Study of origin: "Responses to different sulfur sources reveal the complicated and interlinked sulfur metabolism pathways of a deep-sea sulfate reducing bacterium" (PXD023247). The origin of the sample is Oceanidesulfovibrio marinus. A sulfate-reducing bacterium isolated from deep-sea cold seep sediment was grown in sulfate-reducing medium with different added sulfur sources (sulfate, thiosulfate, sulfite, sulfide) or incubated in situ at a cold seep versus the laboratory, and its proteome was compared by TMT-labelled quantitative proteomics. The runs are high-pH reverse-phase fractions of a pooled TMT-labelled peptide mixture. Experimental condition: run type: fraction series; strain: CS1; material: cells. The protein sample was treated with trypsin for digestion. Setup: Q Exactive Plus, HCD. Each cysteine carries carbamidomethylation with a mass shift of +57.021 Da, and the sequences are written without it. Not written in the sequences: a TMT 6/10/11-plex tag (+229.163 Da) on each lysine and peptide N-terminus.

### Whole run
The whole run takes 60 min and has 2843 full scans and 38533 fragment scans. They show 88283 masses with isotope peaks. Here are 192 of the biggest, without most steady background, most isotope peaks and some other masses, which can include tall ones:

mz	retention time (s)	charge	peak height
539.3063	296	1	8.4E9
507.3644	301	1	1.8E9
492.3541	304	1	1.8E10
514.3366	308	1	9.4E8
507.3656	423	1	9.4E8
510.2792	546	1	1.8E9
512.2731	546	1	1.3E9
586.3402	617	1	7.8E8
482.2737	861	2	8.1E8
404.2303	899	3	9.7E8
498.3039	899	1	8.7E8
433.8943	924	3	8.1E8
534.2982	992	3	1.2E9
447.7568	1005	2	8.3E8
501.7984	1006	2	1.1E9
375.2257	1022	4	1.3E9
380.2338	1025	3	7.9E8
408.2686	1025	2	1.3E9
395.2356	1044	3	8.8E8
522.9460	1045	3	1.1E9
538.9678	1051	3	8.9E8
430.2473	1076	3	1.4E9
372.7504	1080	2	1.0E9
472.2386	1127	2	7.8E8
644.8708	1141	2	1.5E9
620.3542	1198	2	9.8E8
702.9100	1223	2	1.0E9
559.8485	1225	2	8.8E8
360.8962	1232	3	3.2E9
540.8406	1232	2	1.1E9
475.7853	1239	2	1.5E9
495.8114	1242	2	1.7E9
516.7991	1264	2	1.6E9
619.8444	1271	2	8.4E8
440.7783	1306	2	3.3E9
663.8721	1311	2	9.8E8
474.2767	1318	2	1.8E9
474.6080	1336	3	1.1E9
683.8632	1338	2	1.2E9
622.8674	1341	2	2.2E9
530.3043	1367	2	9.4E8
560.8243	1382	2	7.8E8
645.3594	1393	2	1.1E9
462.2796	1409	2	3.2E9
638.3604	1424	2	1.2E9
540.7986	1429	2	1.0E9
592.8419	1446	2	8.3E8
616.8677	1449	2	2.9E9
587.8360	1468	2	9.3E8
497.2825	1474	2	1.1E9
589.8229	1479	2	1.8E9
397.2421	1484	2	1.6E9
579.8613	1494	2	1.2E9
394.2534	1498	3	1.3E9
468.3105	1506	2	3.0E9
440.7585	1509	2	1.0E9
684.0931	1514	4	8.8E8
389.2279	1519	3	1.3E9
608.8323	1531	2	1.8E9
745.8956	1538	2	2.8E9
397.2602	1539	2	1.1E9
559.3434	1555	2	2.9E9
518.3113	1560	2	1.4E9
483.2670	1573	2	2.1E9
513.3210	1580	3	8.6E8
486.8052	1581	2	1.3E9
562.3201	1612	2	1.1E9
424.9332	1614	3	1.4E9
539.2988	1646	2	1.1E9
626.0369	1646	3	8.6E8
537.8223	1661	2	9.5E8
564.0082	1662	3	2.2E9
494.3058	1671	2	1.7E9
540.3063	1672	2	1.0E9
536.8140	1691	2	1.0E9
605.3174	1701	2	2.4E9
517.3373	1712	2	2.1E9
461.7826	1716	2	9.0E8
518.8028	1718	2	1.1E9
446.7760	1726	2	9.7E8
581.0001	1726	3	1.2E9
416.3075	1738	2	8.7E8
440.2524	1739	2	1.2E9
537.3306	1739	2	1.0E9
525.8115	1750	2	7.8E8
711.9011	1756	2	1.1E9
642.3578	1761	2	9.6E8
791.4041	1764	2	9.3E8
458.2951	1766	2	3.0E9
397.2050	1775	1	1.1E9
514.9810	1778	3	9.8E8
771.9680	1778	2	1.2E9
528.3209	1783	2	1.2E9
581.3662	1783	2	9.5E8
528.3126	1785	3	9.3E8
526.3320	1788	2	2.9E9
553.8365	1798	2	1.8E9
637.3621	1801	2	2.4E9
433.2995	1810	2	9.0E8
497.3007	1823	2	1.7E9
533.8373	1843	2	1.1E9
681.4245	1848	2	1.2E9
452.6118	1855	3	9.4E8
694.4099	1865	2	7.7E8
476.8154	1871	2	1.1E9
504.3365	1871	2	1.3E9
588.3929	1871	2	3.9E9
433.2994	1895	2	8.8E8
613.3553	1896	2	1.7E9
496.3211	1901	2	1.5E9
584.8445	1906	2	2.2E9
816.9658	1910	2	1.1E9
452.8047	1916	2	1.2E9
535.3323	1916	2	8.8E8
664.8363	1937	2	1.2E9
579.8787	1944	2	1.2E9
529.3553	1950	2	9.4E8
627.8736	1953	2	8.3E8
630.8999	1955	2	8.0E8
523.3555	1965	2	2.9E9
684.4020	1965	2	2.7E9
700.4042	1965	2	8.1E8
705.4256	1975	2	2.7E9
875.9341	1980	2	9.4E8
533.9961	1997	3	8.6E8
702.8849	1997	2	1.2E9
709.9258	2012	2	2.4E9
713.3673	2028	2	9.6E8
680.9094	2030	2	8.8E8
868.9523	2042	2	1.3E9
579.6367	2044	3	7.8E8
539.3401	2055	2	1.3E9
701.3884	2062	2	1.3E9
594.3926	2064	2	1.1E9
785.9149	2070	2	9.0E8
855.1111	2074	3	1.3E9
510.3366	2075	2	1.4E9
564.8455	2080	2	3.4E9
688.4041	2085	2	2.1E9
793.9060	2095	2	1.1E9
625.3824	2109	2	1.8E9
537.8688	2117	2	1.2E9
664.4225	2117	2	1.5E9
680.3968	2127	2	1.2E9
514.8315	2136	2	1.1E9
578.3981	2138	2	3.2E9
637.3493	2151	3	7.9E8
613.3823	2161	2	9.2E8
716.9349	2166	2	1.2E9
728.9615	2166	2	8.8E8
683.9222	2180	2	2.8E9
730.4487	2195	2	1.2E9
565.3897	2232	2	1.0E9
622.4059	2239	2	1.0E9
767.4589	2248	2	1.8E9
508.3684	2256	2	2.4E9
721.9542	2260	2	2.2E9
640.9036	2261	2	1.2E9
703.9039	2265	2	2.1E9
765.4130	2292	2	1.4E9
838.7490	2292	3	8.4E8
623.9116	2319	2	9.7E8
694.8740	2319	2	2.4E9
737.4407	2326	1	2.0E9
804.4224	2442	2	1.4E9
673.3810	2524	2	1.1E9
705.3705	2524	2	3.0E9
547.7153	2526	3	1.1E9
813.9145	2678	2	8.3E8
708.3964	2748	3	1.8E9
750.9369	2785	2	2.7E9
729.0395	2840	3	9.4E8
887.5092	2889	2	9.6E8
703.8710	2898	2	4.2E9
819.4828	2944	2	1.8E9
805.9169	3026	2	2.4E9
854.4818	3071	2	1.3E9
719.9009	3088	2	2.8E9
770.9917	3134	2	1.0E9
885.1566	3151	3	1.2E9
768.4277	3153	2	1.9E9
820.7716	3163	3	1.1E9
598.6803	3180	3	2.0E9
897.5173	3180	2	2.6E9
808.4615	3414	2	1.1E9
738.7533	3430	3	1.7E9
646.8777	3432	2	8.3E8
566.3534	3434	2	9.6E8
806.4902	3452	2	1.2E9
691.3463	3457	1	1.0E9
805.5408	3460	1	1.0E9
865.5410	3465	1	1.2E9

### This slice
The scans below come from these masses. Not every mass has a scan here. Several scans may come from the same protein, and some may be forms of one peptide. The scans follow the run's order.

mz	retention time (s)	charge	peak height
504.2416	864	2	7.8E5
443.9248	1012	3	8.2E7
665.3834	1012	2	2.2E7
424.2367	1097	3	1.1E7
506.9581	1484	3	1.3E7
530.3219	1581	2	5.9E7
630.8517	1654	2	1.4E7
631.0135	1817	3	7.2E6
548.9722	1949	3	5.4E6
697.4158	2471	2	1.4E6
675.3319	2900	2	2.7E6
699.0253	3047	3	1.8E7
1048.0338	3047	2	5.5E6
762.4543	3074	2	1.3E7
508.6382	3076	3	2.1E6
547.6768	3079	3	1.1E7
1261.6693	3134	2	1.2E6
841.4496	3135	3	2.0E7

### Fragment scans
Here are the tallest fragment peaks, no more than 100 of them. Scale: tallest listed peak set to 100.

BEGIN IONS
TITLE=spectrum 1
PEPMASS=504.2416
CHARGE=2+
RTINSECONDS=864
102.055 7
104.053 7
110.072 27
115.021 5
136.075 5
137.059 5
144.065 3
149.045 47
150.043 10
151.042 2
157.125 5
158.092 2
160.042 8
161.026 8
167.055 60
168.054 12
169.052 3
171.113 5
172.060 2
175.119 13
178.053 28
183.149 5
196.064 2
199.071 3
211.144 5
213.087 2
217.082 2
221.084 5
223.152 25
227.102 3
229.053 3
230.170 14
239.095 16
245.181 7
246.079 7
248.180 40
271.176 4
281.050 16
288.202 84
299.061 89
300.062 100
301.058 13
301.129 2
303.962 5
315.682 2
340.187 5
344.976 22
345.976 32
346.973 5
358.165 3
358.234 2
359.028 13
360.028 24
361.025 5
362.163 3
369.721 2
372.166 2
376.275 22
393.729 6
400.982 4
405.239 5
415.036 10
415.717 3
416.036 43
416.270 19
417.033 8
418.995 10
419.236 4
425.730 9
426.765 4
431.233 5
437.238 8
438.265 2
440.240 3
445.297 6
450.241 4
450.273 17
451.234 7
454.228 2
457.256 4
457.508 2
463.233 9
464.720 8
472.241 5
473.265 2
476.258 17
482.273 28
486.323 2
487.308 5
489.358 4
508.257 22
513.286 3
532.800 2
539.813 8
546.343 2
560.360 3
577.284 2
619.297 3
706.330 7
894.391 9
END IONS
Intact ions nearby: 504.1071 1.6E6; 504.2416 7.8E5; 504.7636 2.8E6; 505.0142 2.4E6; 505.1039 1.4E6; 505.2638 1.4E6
Proposed sequence: not identified

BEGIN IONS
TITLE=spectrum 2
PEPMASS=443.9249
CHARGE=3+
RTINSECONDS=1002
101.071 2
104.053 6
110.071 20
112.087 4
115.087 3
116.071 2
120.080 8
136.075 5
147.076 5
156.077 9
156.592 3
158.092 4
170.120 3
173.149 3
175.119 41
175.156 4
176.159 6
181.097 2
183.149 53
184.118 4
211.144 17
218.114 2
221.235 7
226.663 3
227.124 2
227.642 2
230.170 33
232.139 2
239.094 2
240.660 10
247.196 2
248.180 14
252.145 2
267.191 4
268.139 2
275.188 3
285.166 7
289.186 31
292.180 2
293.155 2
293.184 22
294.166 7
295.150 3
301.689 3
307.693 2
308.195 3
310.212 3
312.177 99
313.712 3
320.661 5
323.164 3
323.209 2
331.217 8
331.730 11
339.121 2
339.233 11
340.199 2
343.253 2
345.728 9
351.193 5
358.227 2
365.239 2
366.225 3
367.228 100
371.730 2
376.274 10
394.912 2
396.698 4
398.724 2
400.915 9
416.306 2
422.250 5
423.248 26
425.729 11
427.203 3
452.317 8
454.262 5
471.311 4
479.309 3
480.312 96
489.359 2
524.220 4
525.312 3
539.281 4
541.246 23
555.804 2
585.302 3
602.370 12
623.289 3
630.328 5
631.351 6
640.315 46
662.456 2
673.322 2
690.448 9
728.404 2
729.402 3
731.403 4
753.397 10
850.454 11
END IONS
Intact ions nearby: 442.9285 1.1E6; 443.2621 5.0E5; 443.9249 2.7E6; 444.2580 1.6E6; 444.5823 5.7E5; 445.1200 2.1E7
Proposed sequence: HIPIVNDHR
Confidence in the match: 99%
Peaks accounted for:
367.23 → b_1+
312.18 → y_2+
480.31 → b_2+
183.15 → internal-IP-CO
640.32 → y_5+
175.12 → y_1+
230.17 → cleaved tag
289.19 → b_3++
541.25 → y_4+
110.07 → immonium H
211.14 → internal-IP
425.73 → y_7++
339.23 → a_1+
850.45 → y_7+
240.66 → b_2++
753.40 → y_6+
345.73 → b_4++
690.45 → b_4+
452.32 → a_2+
294.17 → y_2-H2O+
320.66 → y_5++
158.09 → y_1-NH3+
184.12 → b_1++
112.09 → immonium R-NH3
539.28 → internal-PIVND
524.22 → y_4-NH3+
623.29 → y_5-NH3+
310.21 → internal-PIV
427.20 → y_3+
156.59 → y_2++
295.15 → y_2-NH3+
662.46 → a_4+

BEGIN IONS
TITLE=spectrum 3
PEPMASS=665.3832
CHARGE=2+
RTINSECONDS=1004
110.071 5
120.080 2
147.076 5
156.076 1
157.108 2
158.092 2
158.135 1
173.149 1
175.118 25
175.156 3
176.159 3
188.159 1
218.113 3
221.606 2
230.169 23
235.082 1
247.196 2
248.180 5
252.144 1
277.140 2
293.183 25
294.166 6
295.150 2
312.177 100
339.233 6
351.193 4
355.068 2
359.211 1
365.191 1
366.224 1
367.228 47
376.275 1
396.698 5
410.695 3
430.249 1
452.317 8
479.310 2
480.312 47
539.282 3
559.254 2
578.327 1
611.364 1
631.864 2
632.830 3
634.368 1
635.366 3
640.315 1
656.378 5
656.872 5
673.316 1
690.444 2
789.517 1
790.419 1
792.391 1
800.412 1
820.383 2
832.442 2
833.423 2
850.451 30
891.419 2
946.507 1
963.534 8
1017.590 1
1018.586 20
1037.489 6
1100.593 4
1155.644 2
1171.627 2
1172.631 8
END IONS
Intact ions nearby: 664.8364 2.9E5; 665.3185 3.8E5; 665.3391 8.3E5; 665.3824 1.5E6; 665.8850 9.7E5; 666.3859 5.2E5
The same neutral mass as scan 2, at another charge and at about the same time. Shared peaks include scan 2's b_1+, b_2+, b_4+, y_1+, y_2+, y_5+ and y_7+.
Proposed sequence: HIPIVNDHR
Confidence in the match: 99%
Peaks accounted for:
312.18 → y_2+
367.23 → b_1+
480.31 → b_2+
850.45 → y_7+
175.12 → y_1+
230.17 → cleaved tag
1018.59 → b_7+
452.32 → a_2+
963.53 → y_8+
339.23 → a_1+
294.17 → y_2-H2O+
656.87 → parent-NH3++
656.38 → parent-H2O++
110.07 → immonium H
539.28 → internal-PIVND
833.42 → y_7-NH3+
832.44 → y_7-H2O+
1155.64 → b_8+
690.44 → b_4+
295.15 → y_2-NH3+
157.11 → y_1-H2O+
158.09 → y_1-NH3+
789.52 → b_5+
640.32 → y_5+
578.33 → b_8++
946.51 → y_8-NH3+

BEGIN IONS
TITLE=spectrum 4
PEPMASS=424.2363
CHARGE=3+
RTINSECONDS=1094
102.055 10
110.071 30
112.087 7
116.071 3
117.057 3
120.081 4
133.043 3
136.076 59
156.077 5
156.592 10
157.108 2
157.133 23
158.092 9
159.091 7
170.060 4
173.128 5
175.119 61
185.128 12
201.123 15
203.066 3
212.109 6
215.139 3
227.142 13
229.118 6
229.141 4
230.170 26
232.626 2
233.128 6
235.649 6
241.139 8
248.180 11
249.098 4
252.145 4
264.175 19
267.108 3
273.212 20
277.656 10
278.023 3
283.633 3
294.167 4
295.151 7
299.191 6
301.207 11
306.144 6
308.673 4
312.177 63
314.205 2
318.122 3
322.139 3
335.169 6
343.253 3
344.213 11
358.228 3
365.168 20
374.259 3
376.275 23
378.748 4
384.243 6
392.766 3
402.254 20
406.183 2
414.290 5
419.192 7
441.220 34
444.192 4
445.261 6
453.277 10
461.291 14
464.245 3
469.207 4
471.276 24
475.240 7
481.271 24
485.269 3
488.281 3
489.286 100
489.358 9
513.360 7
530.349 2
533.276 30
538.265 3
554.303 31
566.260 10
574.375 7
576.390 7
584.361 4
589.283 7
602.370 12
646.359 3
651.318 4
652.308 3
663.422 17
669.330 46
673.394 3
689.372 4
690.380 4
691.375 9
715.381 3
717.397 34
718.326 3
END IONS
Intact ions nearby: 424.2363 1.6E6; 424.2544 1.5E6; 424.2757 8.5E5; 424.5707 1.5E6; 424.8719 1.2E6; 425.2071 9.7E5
Proposed sequence: ATSIDLEHR
Confidence in the match: 99%
Peaks accounted for:
489.29 → b_3+
312.18 → y_2+
175.12 → y_1+
669.33 → y_5+
717.40 → b_5+
441.22 → y_3+
554.30 → y_4+
110.07 → immonium H
230.17 → cleaved tag
471.28 → b_3-H2O+
402.25 → b_2+
273.21 → a_1+
201.12 → internal-SI
461.29 → a_3+
602.37 → b_4+
301.21 → b_1+
102.06 → immonium E
277.66 → y_4++
156.59 → y_2++
158.09 → y_1-NH3+
574.38 → a_4+
112.09 → immonium R-NH3
295.15 → y_2-NH3+
335.17 → y_5++
384.24 → b_2-H2O+
229.12 → internal-ID
212.11 → y_3-H2O++
173.13 → internal-SI-CO
651.32 → y_5-H2O+
294.17 → y_2-H2O+
249.10 → internal-EH-H2O
584.36 → b_4-H2O+
374.26 → a_2+
652.31 → y_5-NH3+
267.11 → internal-EH
157.11 → y_1-H2O+

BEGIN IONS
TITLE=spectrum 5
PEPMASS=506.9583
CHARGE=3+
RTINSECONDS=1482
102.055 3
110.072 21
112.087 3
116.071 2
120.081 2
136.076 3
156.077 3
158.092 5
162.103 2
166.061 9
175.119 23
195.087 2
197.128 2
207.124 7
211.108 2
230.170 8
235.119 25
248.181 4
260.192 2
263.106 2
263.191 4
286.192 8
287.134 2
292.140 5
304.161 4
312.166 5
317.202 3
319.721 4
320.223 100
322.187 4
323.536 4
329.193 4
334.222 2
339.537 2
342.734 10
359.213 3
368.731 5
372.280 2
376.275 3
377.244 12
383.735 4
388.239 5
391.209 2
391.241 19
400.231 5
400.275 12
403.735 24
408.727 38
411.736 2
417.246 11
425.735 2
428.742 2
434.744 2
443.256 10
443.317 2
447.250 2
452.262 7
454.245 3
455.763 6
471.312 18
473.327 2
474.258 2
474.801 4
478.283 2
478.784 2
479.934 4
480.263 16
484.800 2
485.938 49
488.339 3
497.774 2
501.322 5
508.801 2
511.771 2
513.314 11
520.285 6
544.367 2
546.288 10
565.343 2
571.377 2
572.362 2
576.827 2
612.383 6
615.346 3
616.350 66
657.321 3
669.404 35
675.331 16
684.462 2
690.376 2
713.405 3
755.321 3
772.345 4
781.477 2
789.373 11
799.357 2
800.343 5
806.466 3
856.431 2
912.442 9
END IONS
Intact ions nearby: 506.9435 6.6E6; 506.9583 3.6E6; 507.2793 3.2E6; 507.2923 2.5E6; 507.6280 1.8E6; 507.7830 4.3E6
Proposed sequence: SALDPHGVIAPGR
Confidence in the match: 99%
Peaks accounted for:
616.35 → b_4+
669.40 → y_7+
403.74 → y_8++
175.12 → y_1+
110.07 → immonium H
513.31 → y_5+
230.17 → cleaved tag
452.26 → y_9++
612.38 → y_6+
400.23 → y_4+
312.17 → y_3-NH3+
292.14 → internal-PHG
388.24 → b_2+
501.32 → b_3+
158.09 → y_1-NH3+
329.19 → y_3+
713.41 → b_5+
454.25 → b_7++
317.20 → b_1+
112.09 → immonium R-NH3
806.47 → y_8+
391.21 → internal-PHGV
473.33 → a_3+
425.74 → b_6++

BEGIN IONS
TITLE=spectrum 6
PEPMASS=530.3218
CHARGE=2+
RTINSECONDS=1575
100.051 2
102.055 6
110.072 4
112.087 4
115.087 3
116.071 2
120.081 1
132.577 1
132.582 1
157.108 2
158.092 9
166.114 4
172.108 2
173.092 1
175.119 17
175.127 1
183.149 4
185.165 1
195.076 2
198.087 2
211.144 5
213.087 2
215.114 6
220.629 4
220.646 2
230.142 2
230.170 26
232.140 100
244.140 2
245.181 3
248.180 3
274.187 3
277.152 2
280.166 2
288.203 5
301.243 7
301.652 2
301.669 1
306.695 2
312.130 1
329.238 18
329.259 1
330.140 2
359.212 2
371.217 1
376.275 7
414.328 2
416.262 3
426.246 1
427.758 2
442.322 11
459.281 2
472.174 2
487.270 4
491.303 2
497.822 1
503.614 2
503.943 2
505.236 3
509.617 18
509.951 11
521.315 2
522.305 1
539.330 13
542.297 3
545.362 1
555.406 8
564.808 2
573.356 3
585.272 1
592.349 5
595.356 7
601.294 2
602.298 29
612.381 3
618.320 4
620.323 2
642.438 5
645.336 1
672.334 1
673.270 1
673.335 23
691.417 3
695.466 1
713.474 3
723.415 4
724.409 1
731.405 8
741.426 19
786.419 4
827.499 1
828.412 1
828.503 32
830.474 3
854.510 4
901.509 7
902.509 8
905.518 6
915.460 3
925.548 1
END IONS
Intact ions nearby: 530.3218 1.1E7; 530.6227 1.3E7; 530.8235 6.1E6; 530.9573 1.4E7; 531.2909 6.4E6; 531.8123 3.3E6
Proposed sequence: VILSADGR
Confidence in the match: 99%
Peaks accounted for:
232.14 → y_2+
828.50 → b_6+
230.17 → cleaved tag
329.24 → b_1+
175.12 → y_1+
442.32 → b_2+
158.09 → y_1-NH3+
555.41 → b_3+
731.41 → y_7+
301.24 → a_1+
215.11 → y_2-NH3+
642.44 → b_4+
112.09 → immonium R-NH3
618.32 → y_6+
505.24 → y_5+
713.47 → b_5+
521.32 → parent-H2O++
601.29 → y_6-NH3+
330.14 → y_3-NH3+
157.11 → y_1-H2O+
414.33 → a_2+
695.47 → b_5-H2O+

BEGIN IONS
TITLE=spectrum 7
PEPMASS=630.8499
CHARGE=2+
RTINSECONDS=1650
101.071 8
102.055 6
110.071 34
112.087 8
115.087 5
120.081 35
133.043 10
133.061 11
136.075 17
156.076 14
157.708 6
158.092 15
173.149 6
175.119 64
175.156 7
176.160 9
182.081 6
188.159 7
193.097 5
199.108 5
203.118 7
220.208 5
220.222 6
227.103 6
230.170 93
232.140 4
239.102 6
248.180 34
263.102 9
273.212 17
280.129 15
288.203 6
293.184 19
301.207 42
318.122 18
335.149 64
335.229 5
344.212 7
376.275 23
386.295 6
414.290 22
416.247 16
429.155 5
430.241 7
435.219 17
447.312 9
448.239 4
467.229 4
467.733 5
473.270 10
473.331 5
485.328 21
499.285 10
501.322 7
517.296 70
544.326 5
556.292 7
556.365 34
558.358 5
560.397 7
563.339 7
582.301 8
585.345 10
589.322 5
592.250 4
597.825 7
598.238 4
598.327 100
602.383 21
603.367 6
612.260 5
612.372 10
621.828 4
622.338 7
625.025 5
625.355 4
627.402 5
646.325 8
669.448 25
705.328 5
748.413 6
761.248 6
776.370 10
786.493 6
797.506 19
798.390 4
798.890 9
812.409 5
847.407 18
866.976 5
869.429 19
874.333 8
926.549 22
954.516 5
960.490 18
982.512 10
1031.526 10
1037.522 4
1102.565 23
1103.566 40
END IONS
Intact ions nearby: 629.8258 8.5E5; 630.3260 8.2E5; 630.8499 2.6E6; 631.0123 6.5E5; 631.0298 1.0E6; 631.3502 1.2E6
Proposed sequence: ALAALQECR
Confidence in the match: 99%
Peaks accounted for:
230.17 → cleaved tag
175.12 → y_1+
335.15 → y_2+
301.21 → b_1+
556.37 → b_4+
669.45 → b_5+
414.29 → b_2+
926.55 → b_7+
485.33 → b_3+
797.51 → b_6+
318.12 → y_2-NH3+
847.41 → y_7+
960.49 → y_8+
273.21 → a_1+
158.09 → y_1-NH3+
133.04 → immonium C(cam)
776.37 → y_6+
112.09 → immonium R-NH3
101.07 → immonium Q
622.34 → parent-NH3++
102.06 → immonium E
386.30 → a_2+
705.33 → y_5+
592.25 → y_4+

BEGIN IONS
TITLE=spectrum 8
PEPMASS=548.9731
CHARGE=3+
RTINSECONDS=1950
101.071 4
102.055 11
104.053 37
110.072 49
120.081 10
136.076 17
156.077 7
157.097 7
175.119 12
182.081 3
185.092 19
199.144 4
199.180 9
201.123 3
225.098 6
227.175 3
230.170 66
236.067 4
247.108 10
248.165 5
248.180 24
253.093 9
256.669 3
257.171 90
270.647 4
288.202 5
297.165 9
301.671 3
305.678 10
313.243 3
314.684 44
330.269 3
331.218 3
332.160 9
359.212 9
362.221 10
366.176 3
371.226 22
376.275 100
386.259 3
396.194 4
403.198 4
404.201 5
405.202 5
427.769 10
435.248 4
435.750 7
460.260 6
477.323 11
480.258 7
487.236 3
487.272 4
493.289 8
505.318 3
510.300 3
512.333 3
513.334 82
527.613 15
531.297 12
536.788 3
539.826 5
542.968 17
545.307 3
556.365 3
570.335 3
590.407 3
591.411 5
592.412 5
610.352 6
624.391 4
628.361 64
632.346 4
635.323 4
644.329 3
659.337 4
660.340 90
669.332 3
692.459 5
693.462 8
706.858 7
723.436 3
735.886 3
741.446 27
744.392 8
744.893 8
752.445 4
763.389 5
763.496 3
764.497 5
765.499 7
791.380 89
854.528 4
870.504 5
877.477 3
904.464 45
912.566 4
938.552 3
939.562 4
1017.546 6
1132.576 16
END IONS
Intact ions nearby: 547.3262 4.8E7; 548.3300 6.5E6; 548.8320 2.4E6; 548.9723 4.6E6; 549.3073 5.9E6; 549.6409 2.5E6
Proposed sequence: ETAEMLLN(+0.98)HK
Confidence in the match: 99%
Peaks accounted for:
376.28 → y_1+
257.17 → y_2++
660.34 → b_4+
791.38 → b_5+
513.33 → y_2+
230.17 → cleaved tag
628.36 → y_3+
110.07 → immonium H
904.46 → b_6+
314.68 → y_3++
104.05 → immonium M
741.45 → y_4+
371.23 → y_4++
542.97 → parent-H2O+++
1132.58 → b_8+
531.30 → b_3+
102.06 → immonium E
427.77 → y_5++
253.09 → internal-N(+0.98)H
359.21 → b_1+
199.18 → internal-LL-CO
493.29 → y_6++
460.26 → b_2+
610.35 → y_3-H2O+
225.10 → internal-N(+0.98)H-CO
1017.55 → b_7+
763.39 → a_5+
635.32 → b_9++
632.35 → a_4+
854.53 → y_5+
227.18 → internal-LL
723.44 → y_4-H2O+
366.18 → internal-LN(+0.98)H
331.22 → a_1+

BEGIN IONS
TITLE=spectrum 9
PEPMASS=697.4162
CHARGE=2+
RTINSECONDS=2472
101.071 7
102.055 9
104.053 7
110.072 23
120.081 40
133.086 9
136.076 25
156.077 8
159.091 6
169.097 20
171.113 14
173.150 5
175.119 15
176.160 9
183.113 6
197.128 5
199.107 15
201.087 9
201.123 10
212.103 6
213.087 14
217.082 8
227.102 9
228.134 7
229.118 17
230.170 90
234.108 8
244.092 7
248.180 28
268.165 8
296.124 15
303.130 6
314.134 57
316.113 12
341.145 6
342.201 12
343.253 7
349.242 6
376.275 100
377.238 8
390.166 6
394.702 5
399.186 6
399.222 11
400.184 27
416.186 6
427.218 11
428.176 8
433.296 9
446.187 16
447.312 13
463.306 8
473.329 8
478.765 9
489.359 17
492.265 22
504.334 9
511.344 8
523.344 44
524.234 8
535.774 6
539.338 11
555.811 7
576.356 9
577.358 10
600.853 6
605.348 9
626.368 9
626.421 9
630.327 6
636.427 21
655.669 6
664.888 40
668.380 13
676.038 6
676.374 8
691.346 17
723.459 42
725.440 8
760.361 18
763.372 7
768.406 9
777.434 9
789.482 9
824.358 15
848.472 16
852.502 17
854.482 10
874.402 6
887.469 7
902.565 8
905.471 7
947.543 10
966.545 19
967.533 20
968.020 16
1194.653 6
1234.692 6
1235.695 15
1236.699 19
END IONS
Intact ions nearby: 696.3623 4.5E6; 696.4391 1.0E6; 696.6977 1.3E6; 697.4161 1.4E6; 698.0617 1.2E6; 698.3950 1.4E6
Proposed sequence: FDIYHLK
Confidence in the match: 99%
Peaks accounted for:
376.28 → y_1+
230.17 → cleaved tag
120.08 → immonium F
136.08 → immonium Y
110.07 → immonium H
492.27 → b_2+
489.36 → y_2+
577.36 → a_3+
605.35 → b_3+
789.48 → y_4+
768.41 → b_4+
626.42 → y_3+
902.57 → y_5+
377.24 → b_1+
905.47 → b_5+
887.47 → b_5-H2O+
349.24 → a_1+

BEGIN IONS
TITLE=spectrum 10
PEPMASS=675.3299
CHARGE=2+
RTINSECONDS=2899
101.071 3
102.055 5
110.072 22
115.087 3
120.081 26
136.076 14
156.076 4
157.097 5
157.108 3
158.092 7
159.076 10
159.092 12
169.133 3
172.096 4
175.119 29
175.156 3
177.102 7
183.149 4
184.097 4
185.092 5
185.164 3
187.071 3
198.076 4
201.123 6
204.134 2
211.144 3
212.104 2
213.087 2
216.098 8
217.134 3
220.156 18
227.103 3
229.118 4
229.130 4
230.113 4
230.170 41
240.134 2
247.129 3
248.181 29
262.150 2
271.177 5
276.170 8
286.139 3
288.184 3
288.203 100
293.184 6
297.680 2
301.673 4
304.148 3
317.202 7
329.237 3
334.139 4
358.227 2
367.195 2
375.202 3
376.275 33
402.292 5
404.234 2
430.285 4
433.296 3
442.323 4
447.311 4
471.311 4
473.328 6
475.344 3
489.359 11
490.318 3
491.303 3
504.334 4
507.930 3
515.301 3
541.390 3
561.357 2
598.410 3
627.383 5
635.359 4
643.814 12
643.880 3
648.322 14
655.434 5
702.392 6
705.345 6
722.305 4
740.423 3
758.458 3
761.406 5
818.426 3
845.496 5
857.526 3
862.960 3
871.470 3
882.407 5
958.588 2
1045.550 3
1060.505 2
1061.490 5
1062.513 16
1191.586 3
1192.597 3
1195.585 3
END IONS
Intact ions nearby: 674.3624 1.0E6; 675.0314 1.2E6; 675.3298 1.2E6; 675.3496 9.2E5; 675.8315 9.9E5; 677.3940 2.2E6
Proposed sequence: no reliable match

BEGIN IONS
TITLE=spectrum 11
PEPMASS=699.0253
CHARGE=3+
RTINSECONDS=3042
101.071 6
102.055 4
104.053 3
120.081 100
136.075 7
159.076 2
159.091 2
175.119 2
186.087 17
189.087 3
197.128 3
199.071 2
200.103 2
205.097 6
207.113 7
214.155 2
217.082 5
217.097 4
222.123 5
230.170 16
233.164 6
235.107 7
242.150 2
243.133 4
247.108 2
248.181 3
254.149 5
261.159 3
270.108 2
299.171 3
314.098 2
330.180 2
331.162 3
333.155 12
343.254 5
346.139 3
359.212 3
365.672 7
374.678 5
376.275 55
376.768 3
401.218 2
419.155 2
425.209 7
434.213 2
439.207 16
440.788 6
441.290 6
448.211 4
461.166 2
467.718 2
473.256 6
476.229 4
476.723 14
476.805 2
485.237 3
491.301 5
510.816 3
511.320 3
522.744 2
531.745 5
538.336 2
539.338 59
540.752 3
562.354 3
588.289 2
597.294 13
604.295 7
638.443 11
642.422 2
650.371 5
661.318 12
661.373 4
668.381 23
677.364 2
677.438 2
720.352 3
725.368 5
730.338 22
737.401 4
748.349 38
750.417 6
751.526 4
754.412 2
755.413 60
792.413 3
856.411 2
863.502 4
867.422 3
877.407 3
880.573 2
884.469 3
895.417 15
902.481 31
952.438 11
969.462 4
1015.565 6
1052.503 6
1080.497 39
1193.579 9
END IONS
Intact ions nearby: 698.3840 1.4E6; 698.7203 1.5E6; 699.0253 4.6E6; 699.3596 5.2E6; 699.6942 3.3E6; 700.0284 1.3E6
Proposed sequence: ENMGSFGQLFSEYK
Confidence in the match: 99%
Peaks accounted for:
120.08 → immonium F
755.41 → y_4+
539.34 → y_2+
376.28 → y_1+
1080.50 → b_8+
748.35 → b_5+
902.48 → y_5+
668.38 → y_3+
730.34 → b_5-H2O+
186.09 → internal-GQ
230.17 → cleaved tag
895.42 → b_6+
661.32 → b_4+
333.16 → internal-FGQ
952.44 → b_7+
1193.58 → b_9+
604.30 → b_3+
235.11 → internal-SF
136.08 → immonium Y
207.11 → internal-SF-CO
205.10 → internal-FG
473.26 → b_2+
1015.57 → y_6+
233.16 → internal-LF-CO
1052.50 → a_8+
101.07 → immonium Q
217.08 → internal-SE
650.37 → y_3-H2O+
217.10 → internal-SF-H2O
737.40 → y_4-H2O+
102.06 → immonium E
884.47 → y_5-H2O+
261.16 → internal-LF
877.41 → b_6-H2O+
720.35 → a_5+
104.05 → immonium M
299.17 → internal-GQL
867.42 → a_6+
189.09 → internal-SE-CO
359.21 → b_1+
214.16 → internal-QL-CO
242.15 → internal-QL
199.07 → internal-SE-H2O
Probably mixed in: IPVVLEASAQMSM(+15.99)DK, 3+, precursor 698.38. Ions: y_2+ 491.30, b_4+ 638.44, y_4+ 725.37, b_5+ 751.53, y_5+ 856.41, b_6+ 880.57

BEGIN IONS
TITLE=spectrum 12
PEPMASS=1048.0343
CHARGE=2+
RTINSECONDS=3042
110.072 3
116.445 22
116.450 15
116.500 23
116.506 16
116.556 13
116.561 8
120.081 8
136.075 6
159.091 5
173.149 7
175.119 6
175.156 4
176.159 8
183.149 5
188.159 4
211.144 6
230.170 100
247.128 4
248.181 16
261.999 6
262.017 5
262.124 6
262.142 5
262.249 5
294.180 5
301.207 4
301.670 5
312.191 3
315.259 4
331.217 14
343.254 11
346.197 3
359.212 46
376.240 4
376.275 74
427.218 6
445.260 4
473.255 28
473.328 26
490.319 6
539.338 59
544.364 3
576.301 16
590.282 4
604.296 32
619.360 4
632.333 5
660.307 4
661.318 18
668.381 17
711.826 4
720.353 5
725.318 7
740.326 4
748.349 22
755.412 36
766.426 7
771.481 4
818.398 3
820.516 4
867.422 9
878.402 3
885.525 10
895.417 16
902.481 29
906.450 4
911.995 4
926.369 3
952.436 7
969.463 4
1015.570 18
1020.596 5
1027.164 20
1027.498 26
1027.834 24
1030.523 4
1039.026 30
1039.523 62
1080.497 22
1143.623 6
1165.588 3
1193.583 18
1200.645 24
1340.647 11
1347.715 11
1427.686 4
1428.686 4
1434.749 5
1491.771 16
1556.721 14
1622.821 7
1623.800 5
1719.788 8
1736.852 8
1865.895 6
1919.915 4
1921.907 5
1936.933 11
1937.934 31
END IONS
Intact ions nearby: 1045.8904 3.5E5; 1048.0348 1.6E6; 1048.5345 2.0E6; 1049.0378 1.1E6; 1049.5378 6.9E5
Same neutral mass as scan 11, at another charge and at about the same time. Shared peaks include that scan's b_8+, b_9+, y_1+, y_2+, y_3+, y_4+, y_5+ and y_6+.
Proposed sequence: ENMGSFGQLFSEYK
Confidence in the match: 99%
Peaks accounted for:
230.17 → cleaved tag
376.28 → y_1+
1039.52 → parent-NH3++
539.34 → y_2+
359.21 → b_1+
755.41 → y_4+
604.30 → b_3+
1039.03 → parent-H2O++
902.48 → y_5+
473.26 → b_2+
1200.65 → y_8+
748.35 → b_5+
1080.50 → b_8+
1193.58 → b_9+
661.32 → b_4+
1015.57 → y_6+
668.38 → y_3+
1491.77 → y_11+
895.42 → b_6+
576.30 → a_3+
331.22 → a_1+
1556.72 → b_12+
1340.65 → b_10+
1347.72 → y_9+
867.42 → a_6+
1719.79 → b_13+
1736.85 → y_13+
120.08 → immonium F
1622.82 → y_12+
952.44 → b_7+
136.08 → immonium Y
1143.62 → y_7+
1434.75 → y_10+
720.35 → a_5+
445.26 → a_2+
1428.69 → b_11+ isotope
1427.69 → b_11+
1165.59 → a_9+

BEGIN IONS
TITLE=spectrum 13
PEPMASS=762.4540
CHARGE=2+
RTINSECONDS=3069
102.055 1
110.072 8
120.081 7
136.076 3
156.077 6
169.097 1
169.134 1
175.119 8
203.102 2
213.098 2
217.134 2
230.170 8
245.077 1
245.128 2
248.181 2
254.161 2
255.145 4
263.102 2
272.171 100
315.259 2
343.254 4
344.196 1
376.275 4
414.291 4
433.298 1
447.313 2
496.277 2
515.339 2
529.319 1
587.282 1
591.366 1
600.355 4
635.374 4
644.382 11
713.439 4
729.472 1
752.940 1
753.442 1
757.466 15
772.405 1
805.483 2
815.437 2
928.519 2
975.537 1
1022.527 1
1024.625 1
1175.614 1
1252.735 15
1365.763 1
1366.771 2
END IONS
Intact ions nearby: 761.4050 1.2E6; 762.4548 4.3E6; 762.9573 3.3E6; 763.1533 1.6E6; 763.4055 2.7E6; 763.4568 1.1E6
Proposed sequence: LATELPGLLDPR
Confidence in the match: 99%
Peaks accounted for:
272.17 → y_2+
1252.74 → b_10+
757.47 → b_5+
644.38 → b_4+
175.12 → y_1+
230.17 → cleaved tag
343.25 → b_1+
255.15 → y_2-NH3+
414.29 → b_2+
496.28 → internal-PGLLD
254.16 → y_2-H2O+
515.34 → b_3+
315.26 → a_1+
729.47 → a_5+
1024.63 → b_8+
753.44 → parent-H2O++
102.06 → immonium E

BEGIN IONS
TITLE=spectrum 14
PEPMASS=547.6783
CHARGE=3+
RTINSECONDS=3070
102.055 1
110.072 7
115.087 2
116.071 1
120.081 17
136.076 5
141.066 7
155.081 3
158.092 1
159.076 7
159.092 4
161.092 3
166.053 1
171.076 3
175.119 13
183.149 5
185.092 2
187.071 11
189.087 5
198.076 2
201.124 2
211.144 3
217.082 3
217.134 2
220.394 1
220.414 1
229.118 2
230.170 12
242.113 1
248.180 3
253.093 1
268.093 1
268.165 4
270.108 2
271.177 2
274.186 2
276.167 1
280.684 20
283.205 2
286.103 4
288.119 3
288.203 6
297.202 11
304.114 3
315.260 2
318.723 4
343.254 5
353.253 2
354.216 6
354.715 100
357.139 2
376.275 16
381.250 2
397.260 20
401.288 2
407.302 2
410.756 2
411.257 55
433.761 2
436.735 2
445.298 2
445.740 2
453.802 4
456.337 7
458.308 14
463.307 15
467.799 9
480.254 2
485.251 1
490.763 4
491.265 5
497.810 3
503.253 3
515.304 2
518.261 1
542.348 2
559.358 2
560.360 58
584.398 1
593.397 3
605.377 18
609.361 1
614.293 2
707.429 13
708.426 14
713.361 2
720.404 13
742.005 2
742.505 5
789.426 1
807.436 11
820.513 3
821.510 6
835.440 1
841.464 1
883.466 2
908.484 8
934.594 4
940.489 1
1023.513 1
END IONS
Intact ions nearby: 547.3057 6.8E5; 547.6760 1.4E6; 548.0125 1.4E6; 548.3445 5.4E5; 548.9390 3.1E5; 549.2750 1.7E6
Proposed sequence: ILHDLLFPSK
Confidence in the match: 99%
Peaks accounted for:
354.72 → b_4++
560.36 → y_3+
411.26 → b_5++
280.68 → y_3++
120.08 → immonium F
376.28 → y_1+
463.31 → y_2+
708.43 → b_4+
707.43 → y_4+
230.17 → cleaved tag
297.20 → b_3++
467.80 → b_6++
456.34 → b_2+
110.07 → immonium H
821.51 → b_5+
354.22 → y_4++
343.25 → b_1+
934.59 → b_6+
593.40 → b_3+
820.51 → y_5+
315.26 → a_1+
542.35 → y_3-H2O+
201.12 → internal-DL-CO
410.76 → y_5++
229.12 → internal-DL
185.09 → internal-PS
445.30 → y_2-H2O+
253.09 → internal-HD

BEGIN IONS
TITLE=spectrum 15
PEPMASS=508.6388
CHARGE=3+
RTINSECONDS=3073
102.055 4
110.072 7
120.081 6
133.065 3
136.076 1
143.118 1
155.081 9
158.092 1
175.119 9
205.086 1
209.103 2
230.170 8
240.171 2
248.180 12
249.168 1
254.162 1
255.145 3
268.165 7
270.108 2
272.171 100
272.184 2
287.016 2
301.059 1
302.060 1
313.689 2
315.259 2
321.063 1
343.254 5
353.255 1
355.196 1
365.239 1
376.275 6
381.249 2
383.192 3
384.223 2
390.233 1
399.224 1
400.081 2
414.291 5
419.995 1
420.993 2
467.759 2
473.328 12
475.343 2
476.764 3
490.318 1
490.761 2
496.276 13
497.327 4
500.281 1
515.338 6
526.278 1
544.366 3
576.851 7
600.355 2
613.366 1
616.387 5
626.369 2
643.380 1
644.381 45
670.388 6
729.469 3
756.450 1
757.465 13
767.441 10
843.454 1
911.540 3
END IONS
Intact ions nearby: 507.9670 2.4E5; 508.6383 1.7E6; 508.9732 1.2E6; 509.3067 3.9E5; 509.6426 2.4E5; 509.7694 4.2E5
Same neutral mass as scan 13, in a different charge state and at about the same time. Recurring here: that scan's b_1+, b_2+, b_3+, b_4+, b_5+, y_1+ and y_2+.
Proposed sequence: LATELPGLLDPR
Confidence in the match: 99%
Peaks accounted for:
272.17 → y_2+
644.38 → b_4+
496.28 → y_9-H2O++
757.47 → b_5+
767.44 → y_7+
175.12 → y_1+
155.08 → internal-PG
230.17 → cleaved tag
268.17 → internal-LPG
670.39 → y_6+
515.34 → b_3+
616.39 → a_4+
343.25 → b_1+
414.29 → b_2+
497.33 → b_3-H2O+
102.06 → immonium E
255.15 → y_2-NH3+
729.47 → a_5+
911.54 → b_7+
384.22 → y_7++
626.37 → b_4-H2O+
381.25 → internal-LPGL
315.26 → a_1+
254.16 → y_2-H2O+
500.28 → y_4+
613.37 → y_5+
158.09 → y_1-NH3+
399.22 → internal-GLLD

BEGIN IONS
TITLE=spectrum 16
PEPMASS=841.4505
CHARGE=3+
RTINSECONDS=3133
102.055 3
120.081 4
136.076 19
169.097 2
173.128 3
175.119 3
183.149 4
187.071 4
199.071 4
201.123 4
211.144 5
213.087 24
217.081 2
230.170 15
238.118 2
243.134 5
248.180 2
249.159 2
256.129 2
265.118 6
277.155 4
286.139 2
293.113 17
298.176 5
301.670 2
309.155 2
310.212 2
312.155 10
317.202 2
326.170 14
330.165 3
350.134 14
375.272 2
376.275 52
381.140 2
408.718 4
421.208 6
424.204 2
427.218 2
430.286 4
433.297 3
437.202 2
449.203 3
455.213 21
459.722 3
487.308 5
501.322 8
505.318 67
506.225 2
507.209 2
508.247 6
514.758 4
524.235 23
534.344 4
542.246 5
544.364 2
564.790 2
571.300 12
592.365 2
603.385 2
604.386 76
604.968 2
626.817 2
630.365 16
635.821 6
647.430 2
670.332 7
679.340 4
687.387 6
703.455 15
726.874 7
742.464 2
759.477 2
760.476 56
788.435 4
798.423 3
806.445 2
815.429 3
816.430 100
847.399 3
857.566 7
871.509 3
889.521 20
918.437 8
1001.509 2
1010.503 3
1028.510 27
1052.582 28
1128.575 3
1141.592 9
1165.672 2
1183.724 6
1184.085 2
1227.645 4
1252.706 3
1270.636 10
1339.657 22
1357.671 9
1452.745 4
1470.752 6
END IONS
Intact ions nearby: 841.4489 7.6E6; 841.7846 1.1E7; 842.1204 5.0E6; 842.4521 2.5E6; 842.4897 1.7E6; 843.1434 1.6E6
Proposed sequence: SLAEGEPDLESIYEGVVEK
Confidence in the match: 99%
Peaks accounted for:
816.43 → b_6+
604.39 → y_3+
505.32 → y_2+
760.48 → y_5+
376.28 → y_1+
1052.58 → y_7+
1028.51 → b_8+
213.09 → internal-PD
1339.66 → b_11-H2O+
455.21 → internal-EPDL
889.52 → y_6+
136.08 → immonium Y
293.11 → internal-YE
630.37 → b_4+
703.46 → y_4+
230.17 → cleaved tag
350.13 → internal-YEG
326.17 → internal-PDL
1270.64 → b_10+
312.16 → internal-LES-H2O
1141.59 → b_9+
1357.67 → b_11+
501.32 → b_3+
687.39 → b_5+
1470.75 → b_12+
265.12 → internal-YE-CO
487.31 → y_2-H2O+
542.25 → internal-PDLES
243.13 → internal-LE
201.12 → internal-SI
788.44 → a_6+
277.16 → internal-IY
1452.75 → b_12-H2O+
199.07 → internal-ES-H2O
187.07 → internal-EG
430.29 → b_2+
1252.71 → y_9+
173.13 → internal-SI-CO
871.51 → y_6-H2O+
102.06 → immonium E
798.42 → b_6-H2O+
1010.50 → b_8-H2O+
330.17 → internal-LES
449.20 → internal-YEGV
249.16 → internal-IY-CO
1165.67 → y_8+
742.46 → y_5-H2O+
217.08 → internal-ES
317.20 → b_1+
286.14 → internal-EGV

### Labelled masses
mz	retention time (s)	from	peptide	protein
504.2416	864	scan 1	no label	-
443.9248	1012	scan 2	HIPIVNDHR	CBS domain-containing protein (A0A6P1ZLU2)
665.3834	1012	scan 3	HIPIVNDHR	CBS domain-containing protein (A0A6P1ZLU2)
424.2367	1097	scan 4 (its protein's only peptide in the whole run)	ATSIDLEHR	lipB (rests on one peptide)
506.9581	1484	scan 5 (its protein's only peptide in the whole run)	SALDPHGVIAPGR	FAD-binding oxidoreductase (A0ABX6NBJ7) (rests on one peptide)
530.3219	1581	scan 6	VILSADGR	Histidine kinase-, DNA gyrase B-, and HSP90-like ATPase (A0ABX6NH80)
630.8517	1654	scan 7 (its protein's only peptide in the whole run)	ALAALQECR	Radical SAM protein (A0ABX6NK95) (rests on one peptide)
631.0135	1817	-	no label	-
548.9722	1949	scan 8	ETAEMLLN(+0.98)HK	CBS domain-containing protein (A0A6P1ZLU2)
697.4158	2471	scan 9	FDIYHLK	Histidine kinase-, DNA gyrase B-, and HSP90-like ATPase (A0ABX6NH80)
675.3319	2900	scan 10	no label	-
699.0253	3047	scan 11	ENMGSFGQLFSEYK	Histidine kinase-, DNA gyrase B-, and HSP90-like ATPase (A0ABX6NH80)
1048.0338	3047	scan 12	ENMGSFGQLFSEYK	Histidine kinase-, DNA gyrase B-, and HSP90-like ATPase (A0ABX6NH80)
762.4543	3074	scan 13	LATELPGLLDPR	(Fe-S)-binding protein (A0A6P1ZBJ0)
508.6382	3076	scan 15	LATELPGLLDPR	(Fe-S)-binding protein (A0A6P1ZBJ0)
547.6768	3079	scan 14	ILHDLLFPSK	Histidine kinase-, DNA gyrase B-, and HSP90-like ATPase (A0ABX6NH80)
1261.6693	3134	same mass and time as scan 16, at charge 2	SLAEGEPDLESIYEGVVEK	Histidine kinase-, DNA gyrase B-, and HSP90-like ATPase (A0ABX6NH80)
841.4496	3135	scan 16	SLAEGEPDLESIYEGVVEK	Histidine kinase-, DNA gyrase B-, and HSP90-like ATPase (A0ABX6NH80)

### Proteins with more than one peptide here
- Scans 2, 3 and 8: 2 peptides of CBS domain-containing protein (DQK91_06925, A0A6P1ZLU2). These scans cover residues 35-43 and 98-107 of its 153 residues.
- Scans 6, 9, 11, 12, 14 and 16: 5 peptides of Histidine kinase-, DNA gyrase B-, and HSP90-like ATPase (E8L03_11390, A0ABX6NH80). These scans cover residues 83-96, 231-237, 248-255, 306-324 and 463-472 of its 656 residues.